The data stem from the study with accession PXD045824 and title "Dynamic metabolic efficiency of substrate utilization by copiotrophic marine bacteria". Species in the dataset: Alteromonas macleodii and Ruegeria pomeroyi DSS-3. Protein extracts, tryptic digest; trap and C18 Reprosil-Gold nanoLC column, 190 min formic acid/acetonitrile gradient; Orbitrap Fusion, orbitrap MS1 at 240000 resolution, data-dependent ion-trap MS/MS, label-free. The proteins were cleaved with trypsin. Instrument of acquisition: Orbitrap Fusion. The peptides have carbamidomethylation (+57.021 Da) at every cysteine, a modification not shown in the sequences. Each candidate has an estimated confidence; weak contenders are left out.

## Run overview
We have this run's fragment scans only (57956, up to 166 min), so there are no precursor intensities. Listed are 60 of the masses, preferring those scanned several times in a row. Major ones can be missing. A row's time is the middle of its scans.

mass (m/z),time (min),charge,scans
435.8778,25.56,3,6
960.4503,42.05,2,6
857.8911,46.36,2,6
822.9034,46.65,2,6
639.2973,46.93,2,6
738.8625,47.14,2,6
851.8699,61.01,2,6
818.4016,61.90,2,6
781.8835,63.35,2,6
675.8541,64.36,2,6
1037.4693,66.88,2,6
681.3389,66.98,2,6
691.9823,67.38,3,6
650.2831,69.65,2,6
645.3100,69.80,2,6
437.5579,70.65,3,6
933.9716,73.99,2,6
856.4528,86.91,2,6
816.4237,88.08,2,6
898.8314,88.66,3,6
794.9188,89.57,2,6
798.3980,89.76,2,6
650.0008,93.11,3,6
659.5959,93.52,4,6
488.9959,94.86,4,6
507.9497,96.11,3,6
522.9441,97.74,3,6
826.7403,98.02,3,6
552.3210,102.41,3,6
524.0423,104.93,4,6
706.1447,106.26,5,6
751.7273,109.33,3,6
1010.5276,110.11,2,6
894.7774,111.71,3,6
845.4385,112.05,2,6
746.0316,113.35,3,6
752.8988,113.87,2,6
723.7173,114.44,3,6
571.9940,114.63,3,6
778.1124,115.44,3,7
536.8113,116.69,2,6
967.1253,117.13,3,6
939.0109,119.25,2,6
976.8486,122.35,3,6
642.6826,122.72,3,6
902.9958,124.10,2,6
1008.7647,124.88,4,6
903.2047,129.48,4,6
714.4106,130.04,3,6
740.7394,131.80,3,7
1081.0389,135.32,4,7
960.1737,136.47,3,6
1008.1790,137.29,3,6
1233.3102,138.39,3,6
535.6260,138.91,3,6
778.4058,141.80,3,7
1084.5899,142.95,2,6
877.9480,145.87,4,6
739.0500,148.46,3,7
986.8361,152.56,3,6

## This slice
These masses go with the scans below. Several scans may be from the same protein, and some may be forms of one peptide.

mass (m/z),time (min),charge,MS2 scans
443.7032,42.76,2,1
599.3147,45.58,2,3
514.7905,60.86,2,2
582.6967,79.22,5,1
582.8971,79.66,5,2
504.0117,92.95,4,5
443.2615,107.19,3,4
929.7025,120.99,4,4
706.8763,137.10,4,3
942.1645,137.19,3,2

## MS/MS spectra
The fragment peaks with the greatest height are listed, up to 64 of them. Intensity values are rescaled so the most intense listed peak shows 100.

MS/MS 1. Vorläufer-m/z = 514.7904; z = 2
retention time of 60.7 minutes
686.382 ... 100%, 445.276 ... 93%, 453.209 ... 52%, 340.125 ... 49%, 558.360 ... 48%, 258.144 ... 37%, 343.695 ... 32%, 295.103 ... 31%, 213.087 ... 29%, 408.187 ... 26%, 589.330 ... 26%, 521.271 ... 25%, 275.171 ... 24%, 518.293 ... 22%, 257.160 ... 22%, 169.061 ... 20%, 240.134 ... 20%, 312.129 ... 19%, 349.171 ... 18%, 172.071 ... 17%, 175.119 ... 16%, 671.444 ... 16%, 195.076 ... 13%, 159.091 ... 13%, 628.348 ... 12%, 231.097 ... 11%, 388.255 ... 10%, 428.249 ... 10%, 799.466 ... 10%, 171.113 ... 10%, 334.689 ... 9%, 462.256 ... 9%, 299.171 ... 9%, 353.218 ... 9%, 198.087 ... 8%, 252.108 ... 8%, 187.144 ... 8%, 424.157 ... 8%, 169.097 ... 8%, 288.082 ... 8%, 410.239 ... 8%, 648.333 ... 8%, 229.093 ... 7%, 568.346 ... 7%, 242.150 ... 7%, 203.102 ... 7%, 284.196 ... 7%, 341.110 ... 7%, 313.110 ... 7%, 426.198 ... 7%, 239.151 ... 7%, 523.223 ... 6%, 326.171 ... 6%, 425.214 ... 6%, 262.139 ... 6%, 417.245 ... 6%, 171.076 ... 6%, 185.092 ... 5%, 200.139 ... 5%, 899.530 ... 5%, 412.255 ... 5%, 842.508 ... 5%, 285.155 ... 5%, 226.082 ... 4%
First choice: EGGNLIGLQK
Confidence: confident
Protein: Glutamate--cysteine ligase (gshA, Q5LMD8)
Ions assigned:
169.061	b2-H2O
226.082	b3-H2O
229.093	internal-GGN
257.160	y2-H2O
258.144	y2-NH3
275.171	y2
284.196	internal-LIG
285.155	internal-GNL
299.171	internal-GLQ
340.125	b4-H2O
341.110	b4-NH3
388.255	y3
412.255	internal-IGLQ
428.249	y4-NH3
445.276	y4
453.209	b5-H2O
558.360	y5
671.444	y6
842.508	y8
899.530	y9

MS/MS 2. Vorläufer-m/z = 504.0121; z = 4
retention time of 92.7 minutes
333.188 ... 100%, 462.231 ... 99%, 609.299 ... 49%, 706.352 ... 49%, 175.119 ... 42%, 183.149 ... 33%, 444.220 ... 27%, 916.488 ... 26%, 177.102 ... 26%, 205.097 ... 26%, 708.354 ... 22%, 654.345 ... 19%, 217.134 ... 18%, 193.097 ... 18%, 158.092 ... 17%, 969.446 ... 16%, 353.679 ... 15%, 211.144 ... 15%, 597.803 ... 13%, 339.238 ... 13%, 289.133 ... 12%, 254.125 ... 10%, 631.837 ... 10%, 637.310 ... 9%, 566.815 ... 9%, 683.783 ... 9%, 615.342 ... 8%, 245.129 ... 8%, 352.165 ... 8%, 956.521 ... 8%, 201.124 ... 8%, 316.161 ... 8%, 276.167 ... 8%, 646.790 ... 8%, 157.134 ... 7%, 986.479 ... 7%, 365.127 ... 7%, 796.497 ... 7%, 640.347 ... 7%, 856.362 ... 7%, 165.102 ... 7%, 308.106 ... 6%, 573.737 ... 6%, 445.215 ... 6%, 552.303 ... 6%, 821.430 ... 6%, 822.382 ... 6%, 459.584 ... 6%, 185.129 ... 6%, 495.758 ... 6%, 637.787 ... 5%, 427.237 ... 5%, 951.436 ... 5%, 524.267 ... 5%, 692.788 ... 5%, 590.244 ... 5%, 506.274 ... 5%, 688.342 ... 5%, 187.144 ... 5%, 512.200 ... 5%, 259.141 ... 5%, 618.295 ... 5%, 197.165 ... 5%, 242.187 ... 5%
First choice: FGFCKDTLKPLPFEGTR
Confidence: confident
Protein: Glutamate--cysteine ligase (gshA, Q5LMD8)
Ions assigned:
158.092	y1-NH3
175.119	y1
177.102	a2
183.149	internal-PL-CO
205.097	b2
211.144	internal-PL
217.134	internal-PF-CO
242.187	internal-LK
245.129	internal-PF
259.141	y2-NH3
276.167	y2
289.133	internal-CK
308.106	internal-FC
316.161	y3-NH3
333.188	y3
339.238	internal-LKP
352.165	b3
353.679	y6^2+
365.127	internal-GFC
444.220	y4-H2O
462.231	y4
512.200	b4
597.803	b10^2+
609.299	y5
654.345	b11^2+
688.342	y6-H2O
706.352	y6
856.362	b7
916.488	y8
951.436	b8-H2O
969.446	b8

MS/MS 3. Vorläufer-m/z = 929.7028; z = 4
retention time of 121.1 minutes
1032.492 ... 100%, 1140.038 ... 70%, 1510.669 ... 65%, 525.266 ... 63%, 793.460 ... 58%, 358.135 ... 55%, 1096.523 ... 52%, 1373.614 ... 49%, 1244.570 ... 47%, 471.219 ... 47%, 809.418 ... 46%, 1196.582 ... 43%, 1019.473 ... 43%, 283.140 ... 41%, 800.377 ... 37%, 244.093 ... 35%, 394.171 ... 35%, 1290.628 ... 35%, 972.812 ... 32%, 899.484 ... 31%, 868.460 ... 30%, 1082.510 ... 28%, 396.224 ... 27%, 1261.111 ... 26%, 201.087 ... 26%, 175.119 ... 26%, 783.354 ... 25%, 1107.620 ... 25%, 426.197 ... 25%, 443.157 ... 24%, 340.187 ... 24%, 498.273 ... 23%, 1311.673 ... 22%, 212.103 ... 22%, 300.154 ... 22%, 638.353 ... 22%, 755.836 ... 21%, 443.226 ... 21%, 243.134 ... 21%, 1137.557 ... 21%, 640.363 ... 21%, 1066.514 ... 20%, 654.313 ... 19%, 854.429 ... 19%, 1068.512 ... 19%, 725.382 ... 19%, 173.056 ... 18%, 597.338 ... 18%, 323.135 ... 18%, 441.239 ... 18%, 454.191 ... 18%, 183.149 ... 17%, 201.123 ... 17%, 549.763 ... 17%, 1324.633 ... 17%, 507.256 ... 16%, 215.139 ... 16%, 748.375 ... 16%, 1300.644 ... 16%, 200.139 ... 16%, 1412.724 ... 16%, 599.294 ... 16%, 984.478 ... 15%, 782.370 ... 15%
First choice: DGANISLEPGGALELSGAPLETIHETCDEVNTHLR
Confidence: confident
Protein: Glutamate--cysteine ligase (gshA, Q5LMD8)
Ions assigned:
173.056	b2
175.119	y1
201.123	internal-IS
212.103	internal-PGG
215.139	internal-TI
243.134	internal-LE
244.093	b3
283.140	internal-PGGA
340.187	internal-LEP
358.135	b4
396.224	internal-PGGAL
443.226	a5
454.191	b5-NH3
471.219	b5
525.266	internal-PGGALE
654.313	b7-NH3
755.836	y12^2+
782.370	b8-H2O
783.354	b8-NH3
800.377	b8
868.460	y7
972.812	y27^3+
1032.492	y17^2+
1082.510	b12
1096.523	y19^2+
1140.038	y20^2+
1196.582	y21^2+
1244.570	y10
1261.111	y22^2+
1324.633	b14
1373.614	y11
1510.669	y12

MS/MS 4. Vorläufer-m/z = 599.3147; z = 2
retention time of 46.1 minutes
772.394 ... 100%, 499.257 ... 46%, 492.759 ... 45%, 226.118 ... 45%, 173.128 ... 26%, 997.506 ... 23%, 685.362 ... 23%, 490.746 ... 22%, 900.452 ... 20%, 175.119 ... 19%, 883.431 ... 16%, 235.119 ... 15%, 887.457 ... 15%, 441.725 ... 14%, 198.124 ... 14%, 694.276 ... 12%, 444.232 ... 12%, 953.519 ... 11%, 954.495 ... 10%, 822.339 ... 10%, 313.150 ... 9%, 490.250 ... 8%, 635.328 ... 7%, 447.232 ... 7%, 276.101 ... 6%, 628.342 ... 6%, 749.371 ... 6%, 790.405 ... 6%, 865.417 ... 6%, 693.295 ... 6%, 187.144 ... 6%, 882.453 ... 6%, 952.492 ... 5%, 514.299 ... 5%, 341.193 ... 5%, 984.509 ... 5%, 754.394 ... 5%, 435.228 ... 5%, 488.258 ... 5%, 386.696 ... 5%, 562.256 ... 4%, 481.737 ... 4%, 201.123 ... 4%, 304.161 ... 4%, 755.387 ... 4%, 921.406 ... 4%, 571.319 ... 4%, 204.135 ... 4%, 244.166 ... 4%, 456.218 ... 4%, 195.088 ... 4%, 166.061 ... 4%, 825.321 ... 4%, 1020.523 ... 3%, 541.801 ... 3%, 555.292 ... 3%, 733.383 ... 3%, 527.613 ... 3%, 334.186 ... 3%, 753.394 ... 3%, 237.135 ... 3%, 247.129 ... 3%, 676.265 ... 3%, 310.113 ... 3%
First choice: SIPQSGGGPIER
Confidence: confident
Protein: Glutamate--cysteine ligase (gshA, Q5LMD8)
Ions assigned:
173.128	a2
175.119	y1
198.124	internal-PQ-CO
201.123	b2
226.118	internal-PQ
304.161	y2
313.150	internal-PQS
441.725	y9-H2O^2+
490.250	y10-H2O^2+
490.746	y10-NH3^2+
499.257	y10^2+
514.299	y4
571.319	y5
628.342	y6
685.362	y7
772.394	y8
883.431	y9-NH3
900.452	y9
997.506	y10

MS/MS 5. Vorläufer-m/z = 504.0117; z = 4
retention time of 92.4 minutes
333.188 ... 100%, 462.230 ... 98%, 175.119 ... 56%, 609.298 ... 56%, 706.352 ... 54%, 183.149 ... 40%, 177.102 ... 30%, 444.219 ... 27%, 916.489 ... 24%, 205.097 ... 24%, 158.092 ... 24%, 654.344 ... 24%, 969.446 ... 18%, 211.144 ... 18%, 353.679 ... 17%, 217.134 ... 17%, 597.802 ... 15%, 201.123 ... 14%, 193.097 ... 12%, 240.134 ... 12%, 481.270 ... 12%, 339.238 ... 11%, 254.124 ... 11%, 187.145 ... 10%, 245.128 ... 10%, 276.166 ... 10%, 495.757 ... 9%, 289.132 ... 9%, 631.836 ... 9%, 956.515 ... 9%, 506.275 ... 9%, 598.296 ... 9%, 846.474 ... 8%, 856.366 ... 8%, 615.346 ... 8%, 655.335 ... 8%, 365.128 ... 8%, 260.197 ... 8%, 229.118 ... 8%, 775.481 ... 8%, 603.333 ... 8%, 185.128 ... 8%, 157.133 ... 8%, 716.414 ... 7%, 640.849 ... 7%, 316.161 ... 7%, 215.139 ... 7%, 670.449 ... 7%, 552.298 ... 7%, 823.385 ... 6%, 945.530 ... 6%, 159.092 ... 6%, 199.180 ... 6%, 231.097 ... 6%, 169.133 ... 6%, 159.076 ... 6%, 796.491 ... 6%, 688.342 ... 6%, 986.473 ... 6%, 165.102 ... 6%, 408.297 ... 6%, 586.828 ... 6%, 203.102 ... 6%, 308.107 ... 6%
Same precursor as scan 2 and at about the same time. Recurring here: that scan's y1, y2, y3, y4, y5, y6, y6^2+ and y8.
First choice: FGFCKDTLKPLPFEGTR
Confidence: confident
Protein: Glutamate--cysteine ligase (gshA, Q5LMD8)
Ions assigned:
158.092	y1-NH3
159.076	internal-GT
175.119	y1
177.102	a2
183.149	internal-PL-CO
187.145	internal-TL-CO
205.097	b2
211.144	internal-PL
215.139	internal-TL
217.134	internal-PF-CO
245.128	internal-PF
276.166	y2
289.132	internal-CK
308.107	internal-FC
316.161	y3-NH3
333.188	y3
339.238	internal-LKP
353.679	y6^2+
365.128	internal-GFC
444.219	y4-H2O
462.230	y4
597.802	b10^2+
609.298	y5
654.344	b11^2+
688.342	y6-H2O
706.352	y6
856.366	b7
916.489	y8
969.446	b8

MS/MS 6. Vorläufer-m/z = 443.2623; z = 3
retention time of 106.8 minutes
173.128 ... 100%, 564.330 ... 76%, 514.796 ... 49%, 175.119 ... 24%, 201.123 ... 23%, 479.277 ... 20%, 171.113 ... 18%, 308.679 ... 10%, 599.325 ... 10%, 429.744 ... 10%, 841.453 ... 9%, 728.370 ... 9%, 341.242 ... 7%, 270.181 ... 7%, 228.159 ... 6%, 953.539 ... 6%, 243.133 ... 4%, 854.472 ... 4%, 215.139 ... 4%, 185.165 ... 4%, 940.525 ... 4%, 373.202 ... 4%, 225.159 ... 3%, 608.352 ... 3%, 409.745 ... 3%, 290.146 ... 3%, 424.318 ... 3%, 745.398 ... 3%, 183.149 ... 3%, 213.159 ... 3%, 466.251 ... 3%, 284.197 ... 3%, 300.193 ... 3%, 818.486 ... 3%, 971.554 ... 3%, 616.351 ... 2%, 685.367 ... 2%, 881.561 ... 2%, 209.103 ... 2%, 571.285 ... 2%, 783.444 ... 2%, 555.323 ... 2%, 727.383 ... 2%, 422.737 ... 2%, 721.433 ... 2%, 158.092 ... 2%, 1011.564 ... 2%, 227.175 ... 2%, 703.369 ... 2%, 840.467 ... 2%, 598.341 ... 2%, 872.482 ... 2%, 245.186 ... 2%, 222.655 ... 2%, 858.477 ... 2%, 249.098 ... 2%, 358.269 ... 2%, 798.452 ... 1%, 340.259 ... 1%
First choice: SIVAVLEGLRDR
Confidence: confident
Protein: Glutamate--cysteine ligase (gshA, Q5LMD8)
Ions assigned:
158.092	y1-NH3
171.113	internal-VA
173.128	a2
175.119	y1
185.165	internal-IV-CO
201.123	b2
213.159	internal-IV
215.139	internal-LE-CO
243.133	internal-LE
270.181	internal-VAV
284.197	internal-IVA
290.146	y2
300.193	b3
308.679	y5^2+
373.202	y6^2+
429.744	y7^2+
479.277	y8^2+
514.796	y9^2+
555.323	y10-H2O^2+
564.330	y10^2+
598.341	y5-H2O
599.325	y5-NH3
616.351	y5
727.383	y6-H2O
728.370	y6-NH3
745.398	y6
840.467	y7-H2O
841.453	y7-NH3
858.477	y7
940.525	y8-NH3
1011.564	y9-NH3

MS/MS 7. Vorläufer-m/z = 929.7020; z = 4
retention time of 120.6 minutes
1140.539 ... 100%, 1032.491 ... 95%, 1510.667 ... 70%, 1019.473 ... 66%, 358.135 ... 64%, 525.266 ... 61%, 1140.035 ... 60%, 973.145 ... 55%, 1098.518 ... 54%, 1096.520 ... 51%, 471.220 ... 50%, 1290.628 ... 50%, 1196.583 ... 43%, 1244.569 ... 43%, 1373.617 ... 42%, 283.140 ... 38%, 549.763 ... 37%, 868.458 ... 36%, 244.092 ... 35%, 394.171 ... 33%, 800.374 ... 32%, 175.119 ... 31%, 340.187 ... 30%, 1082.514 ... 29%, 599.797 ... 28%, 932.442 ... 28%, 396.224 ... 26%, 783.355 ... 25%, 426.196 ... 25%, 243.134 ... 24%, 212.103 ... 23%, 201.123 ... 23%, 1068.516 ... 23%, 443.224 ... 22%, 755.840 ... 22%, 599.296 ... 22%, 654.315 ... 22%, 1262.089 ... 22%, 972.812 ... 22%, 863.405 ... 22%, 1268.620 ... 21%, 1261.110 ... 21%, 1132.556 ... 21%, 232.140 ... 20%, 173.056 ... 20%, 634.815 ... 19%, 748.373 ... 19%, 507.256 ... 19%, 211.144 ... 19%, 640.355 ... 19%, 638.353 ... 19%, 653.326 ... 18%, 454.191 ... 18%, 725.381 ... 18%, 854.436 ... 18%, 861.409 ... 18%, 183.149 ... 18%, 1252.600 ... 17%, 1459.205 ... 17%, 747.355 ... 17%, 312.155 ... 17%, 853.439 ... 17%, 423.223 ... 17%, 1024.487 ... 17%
The same precursor as scan 3. Shared peaks include that scan's y12, y12^2+, y17^2+, y19^2+, y20^2+, y21^2+, y22^2+ and y27^3+.
First choice: DGANISLEPGGALELSGAPLETIHETCDEVNTHLR
Confidence: confident
Protein: Glutamate--cysteine ligase (gshA, Q5LMD8)
Ions assigned:
173.056	b2
175.119	y1
183.149	internal-PL-CO
201.123	internal-IS
211.144	internal-PL
212.103	internal-PGG
243.134	internal-LE
244.092	b3
283.140	internal-PGGA
340.187	internal-LEP
358.135	b4
396.224	internal-PGGAL
443.224	a5
454.191	b5-NH3
471.220	b5
525.266	internal-PGGALE
640.355	y5
653.326	b7-H2O
654.315	b7-NH3
755.840	y12^2+
783.355	b8-NH3
800.374	b8
868.458	y7
972.812	y27^3+
973.145	y27^3+ iso1
1032.491	y17^2+
1082.514	b12
1096.520	y19^2+
1140.035	y20^2+
1140.539	y20^2+ iso1
1196.583	y21^2+
1244.569	y10
1252.600	y22-NH3^2+
1261.110	y22^2+
1373.617	y11
1510.667	y12
Apparently also in the isolation window: AASRPVNDSAEVAQVGTISANGESEIGR [z=3] - y2 232.140, y8 861.409, y9 932.442, y10 1019.473, b11 1098.518, y11 1132.556, b13 1268.620, y13 1290.628

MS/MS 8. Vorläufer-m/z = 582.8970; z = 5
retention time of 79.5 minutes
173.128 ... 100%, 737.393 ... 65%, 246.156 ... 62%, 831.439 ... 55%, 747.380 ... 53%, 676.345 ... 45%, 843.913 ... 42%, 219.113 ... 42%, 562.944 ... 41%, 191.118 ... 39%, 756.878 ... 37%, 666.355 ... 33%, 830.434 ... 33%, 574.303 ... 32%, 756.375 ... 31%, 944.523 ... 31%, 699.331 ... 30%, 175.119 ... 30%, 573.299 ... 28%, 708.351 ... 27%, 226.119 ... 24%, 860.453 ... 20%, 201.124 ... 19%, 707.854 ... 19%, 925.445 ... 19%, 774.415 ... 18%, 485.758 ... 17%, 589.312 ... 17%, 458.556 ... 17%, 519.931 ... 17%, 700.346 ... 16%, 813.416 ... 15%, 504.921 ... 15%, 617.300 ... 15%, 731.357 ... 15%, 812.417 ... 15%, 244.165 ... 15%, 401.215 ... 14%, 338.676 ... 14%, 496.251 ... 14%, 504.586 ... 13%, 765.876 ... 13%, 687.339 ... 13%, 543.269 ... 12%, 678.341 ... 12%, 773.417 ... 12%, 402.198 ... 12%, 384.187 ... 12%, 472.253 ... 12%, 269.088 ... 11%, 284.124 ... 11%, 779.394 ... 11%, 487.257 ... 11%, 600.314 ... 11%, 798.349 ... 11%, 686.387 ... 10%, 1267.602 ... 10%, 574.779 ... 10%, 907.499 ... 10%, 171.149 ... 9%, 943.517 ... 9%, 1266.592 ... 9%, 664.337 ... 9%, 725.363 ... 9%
First choice: SIPQSGGGPIERHEQLAEYLASGCKPK as its M+1 isotope
Confidence: tentative
Protein: Glutamate--cysteine ligase (gshA, Q5LMD8), if the peptide is right
Ions assigned:
173.128	a2
201.124	b2
226.119	y6^3+
244.165	y2
338.676	y6^2+
589.312	y5
676.345	y6
747.380	y7

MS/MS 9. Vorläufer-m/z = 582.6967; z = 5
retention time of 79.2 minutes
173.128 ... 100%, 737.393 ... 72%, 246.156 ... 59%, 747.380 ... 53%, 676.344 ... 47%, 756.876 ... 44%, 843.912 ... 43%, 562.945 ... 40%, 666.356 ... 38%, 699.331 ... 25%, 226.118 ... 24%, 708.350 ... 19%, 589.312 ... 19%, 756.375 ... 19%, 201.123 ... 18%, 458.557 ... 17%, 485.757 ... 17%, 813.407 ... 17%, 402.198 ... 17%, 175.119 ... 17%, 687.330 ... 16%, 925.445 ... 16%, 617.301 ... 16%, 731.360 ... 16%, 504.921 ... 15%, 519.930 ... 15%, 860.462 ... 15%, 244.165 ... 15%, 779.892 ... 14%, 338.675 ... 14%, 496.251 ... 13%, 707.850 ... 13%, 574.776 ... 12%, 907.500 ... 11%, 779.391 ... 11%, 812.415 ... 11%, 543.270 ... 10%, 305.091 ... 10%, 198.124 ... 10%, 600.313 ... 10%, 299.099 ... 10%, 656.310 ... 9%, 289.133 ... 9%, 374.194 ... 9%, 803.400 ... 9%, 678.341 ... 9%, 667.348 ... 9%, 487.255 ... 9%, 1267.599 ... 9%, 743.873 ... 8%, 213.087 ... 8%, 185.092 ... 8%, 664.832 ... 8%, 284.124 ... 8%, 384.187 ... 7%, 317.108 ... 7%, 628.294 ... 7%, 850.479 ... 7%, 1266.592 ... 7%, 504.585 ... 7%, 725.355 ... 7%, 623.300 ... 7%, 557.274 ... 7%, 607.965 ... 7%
First choice: SIPQSGGGPIERHEQLAEYLASGCKPK
Confidence: tentative
Protein: Glutamate--cysteine ligase (gshA, Q5LMD8), if the peptide is right
Ions assigned:
173.128	a2
201.123	b2
226.118	y6^3+
244.165	y2
305.091	internal-SGC
338.675	y6^2+
374.194	y7^2+
589.312	y5
676.344	y6
747.380	y7
860.462	y8

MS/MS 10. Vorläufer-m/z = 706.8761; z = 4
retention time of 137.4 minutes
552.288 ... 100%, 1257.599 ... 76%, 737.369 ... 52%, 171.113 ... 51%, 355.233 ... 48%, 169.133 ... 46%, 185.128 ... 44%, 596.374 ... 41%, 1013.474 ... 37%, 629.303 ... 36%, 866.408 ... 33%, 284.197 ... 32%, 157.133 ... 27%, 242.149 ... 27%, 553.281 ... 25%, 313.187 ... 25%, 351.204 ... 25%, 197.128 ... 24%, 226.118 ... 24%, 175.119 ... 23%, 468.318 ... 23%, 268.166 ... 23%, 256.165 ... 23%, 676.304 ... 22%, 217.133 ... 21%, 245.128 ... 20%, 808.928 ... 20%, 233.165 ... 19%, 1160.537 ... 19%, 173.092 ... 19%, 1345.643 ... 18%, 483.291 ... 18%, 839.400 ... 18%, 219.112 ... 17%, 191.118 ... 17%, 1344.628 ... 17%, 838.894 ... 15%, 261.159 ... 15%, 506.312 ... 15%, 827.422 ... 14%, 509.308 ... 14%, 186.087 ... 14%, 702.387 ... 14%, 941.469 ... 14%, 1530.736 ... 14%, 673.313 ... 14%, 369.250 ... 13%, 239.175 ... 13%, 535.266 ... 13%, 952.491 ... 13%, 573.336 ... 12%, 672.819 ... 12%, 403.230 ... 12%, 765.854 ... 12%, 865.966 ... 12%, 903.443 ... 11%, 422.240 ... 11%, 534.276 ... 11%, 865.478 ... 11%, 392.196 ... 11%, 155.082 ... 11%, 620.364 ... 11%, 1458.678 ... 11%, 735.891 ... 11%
First choice: VAIALQPVATALFANSPFFEGQPNGHK
Confidence: confident
Protein: Glutamate--cysteine ligase (gshA, Q5LMD8)
Ions assigned:
155.082	internal-AT-H2O
157.133	internal-AI-CO
169.133	internal-PV-CO
171.113	b2
173.092	internal-AT
185.128	internal-AI
186.087	internal-AN
191.118	internal-FA-CO
197.128	internal-PV
217.133	internal-PF-CO
219.112	internal-FA
226.118	internal-QP
233.165	internal-LF-CO
242.149	internal-LQ
245.128	internal-PF
256.165	internal-AIA
261.159	internal-LF
268.166	internal-PVA
284.197	b3
313.187	internal-ALQ
355.233	b4
369.250	internal-AIAL
392.196	internal-PFF
403.230	internal-ALFA
468.318	b5
535.266	y5-NH3
552.288	y5
596.374	b6
629.303	y11^2+
672.819	y12^2+
737.369	y7
838.894	y15^2+
839.400	y15^2+ iso1
866.408	y8
1013.474	y9
1160.537	y10
1257.599	y11
1344.628	y12
1345.643	y12 iso1
1458.678	y13

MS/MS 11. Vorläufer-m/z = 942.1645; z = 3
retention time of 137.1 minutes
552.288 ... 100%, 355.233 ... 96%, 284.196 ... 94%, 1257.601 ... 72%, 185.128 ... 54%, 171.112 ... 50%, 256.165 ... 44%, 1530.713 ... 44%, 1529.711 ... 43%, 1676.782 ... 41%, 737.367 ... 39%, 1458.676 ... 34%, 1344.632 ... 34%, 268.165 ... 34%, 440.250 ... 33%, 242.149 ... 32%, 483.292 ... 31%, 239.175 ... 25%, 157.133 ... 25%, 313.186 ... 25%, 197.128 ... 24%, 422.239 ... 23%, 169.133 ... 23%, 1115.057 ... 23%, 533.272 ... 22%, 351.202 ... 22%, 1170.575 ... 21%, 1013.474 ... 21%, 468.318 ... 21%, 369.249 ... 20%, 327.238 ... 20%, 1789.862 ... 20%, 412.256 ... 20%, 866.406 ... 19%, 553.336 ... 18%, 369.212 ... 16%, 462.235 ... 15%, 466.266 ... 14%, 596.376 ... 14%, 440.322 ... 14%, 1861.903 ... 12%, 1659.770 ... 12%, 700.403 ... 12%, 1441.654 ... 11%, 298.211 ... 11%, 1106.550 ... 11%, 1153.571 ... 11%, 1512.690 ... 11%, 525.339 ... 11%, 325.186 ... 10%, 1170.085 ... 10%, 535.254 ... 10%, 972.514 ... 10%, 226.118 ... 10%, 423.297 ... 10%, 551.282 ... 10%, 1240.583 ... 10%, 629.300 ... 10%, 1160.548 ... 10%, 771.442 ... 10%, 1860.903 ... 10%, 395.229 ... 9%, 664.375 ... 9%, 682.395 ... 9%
Same neutral mass as scan 10, in a different charge state and at about the same time. Shared peaks include scan 10's y7, y8, y9, y10, y11, y11^2+, y12 and y13.
First choice: VAIALQPVATALFANSPFFEGQPNGHK
Confidence: confident
Protein: Glutamate--cysteine ligase (gshA, Q5LMD8)
Ions assigned:
157.133	internal-AI-CO
169.133	internal-PV-CO
171.112	b2
185.128	internal-AI
197.128	internal-PV
226.118	internal-QP
242.149	internal-LQ
256.165	internal-AIA
268.165	internal-PVA
284.196	b3
298.211	internal-IAL
313.186	internal-ALQ
325.186	internal-QPV
327.238	a4
355.233	b4
369.212	internal-PVAT
369.249	internal-AIAL
440.250	internal-PVATA
440.322	a5
468.318	b5
552.288	y5
553.336	internal-PVATAL
596.376	b6
629.300	y11^2+
737.367	y7
866.406	y8
1013.474	y9
1106.550	y21-NH3^2+
1115.057	y21^2+
1160.548	y10
1170.085	y22-H2O^2+
1170.575	y22-NH3^2+
1240.583	y11-NH3
1257.601	y11
1344.632	y12
1441.654	y13-NH3
1458.676	y13
1512.690	y14-NH3
1529.711	y14
1530.713	y14 iso1
1676.782	y15
1789.862	y16
1860.903	y17
1861.903	y17 iso1

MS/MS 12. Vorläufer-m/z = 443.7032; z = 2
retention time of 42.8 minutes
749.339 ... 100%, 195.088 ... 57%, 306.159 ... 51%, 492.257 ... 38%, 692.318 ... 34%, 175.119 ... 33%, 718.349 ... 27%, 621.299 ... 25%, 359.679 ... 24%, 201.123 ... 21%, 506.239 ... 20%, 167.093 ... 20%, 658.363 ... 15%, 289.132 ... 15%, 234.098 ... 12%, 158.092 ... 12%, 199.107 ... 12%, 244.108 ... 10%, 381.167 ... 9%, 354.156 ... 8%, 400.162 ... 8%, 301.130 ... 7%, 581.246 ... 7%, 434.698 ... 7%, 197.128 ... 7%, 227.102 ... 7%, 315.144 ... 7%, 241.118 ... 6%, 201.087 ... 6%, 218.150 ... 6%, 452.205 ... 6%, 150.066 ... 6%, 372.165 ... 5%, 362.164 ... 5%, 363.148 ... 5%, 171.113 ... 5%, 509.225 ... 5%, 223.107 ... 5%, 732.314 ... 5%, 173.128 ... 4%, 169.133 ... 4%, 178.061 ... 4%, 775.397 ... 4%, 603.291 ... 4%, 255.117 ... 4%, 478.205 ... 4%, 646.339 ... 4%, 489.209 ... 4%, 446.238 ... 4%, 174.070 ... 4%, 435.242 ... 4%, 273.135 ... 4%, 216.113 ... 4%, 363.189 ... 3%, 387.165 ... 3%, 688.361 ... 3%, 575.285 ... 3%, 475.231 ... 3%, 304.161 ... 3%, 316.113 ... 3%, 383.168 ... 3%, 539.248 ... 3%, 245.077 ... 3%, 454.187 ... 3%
First choice: HGWAEMR
Confidence: confident
Protein: Glutamate--cysteine ligase (gshA, Q5LMD8)
Ions assigned:
158.092	y1-NH3
167.093	a2
175.119	y1
195.088	b2
201.087	internal-AE
216.113	internal-GW-CO
244.108	internal-GW
289.132	y2-NH3
306.159	y2
315.144	internal-GWA
381.167	b3
387.165	internal-WAE
434.698	prec-H2O^2+
452.205	b4
489.209	y4-NH3
506.239	y4
581.246	b5
692.318	y5
732.314	y6-NH3
749.339	y6

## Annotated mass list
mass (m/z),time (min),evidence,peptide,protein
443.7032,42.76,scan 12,HGWAEMR,gshA
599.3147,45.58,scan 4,SIPQSGGGPIER,gshA
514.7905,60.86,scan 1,EGGNLIGLQK,gshA
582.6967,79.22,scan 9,SIPQSGGGPIERHEQLAEYLASGCKPK (uncertain),"gshA, if the peptide is right"
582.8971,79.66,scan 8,SIPQSGGGPIERHEQLAEYLASGCKPK as its M+1 isotope (uncertain),"gshA, if the peptide is right"
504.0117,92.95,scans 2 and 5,FGFCKDTLKPLPFEGTR,gshA
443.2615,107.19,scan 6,SIVAVLEGLRDR,gshA
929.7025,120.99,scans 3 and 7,DGANISLEPGGALELSGAPLETIHETCDEVNTHLR,gshA
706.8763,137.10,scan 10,VAIALQPVATALFANSPFFEGQPNGHK,gshA
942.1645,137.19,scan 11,VAIALQPVATALFANSPFFEGQPNGHK,gshA

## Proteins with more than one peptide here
- Scans 1, 2, 3, 4, 5, 6, 7, 10, 11 and 12: 7 peptides of Glutamate--cysteine ligase (gshA, Q5LMD8). These scans cover residues 2-13, 40-120 and 197-223 of its 456 residues. Scans 8 and 9 may belong here too.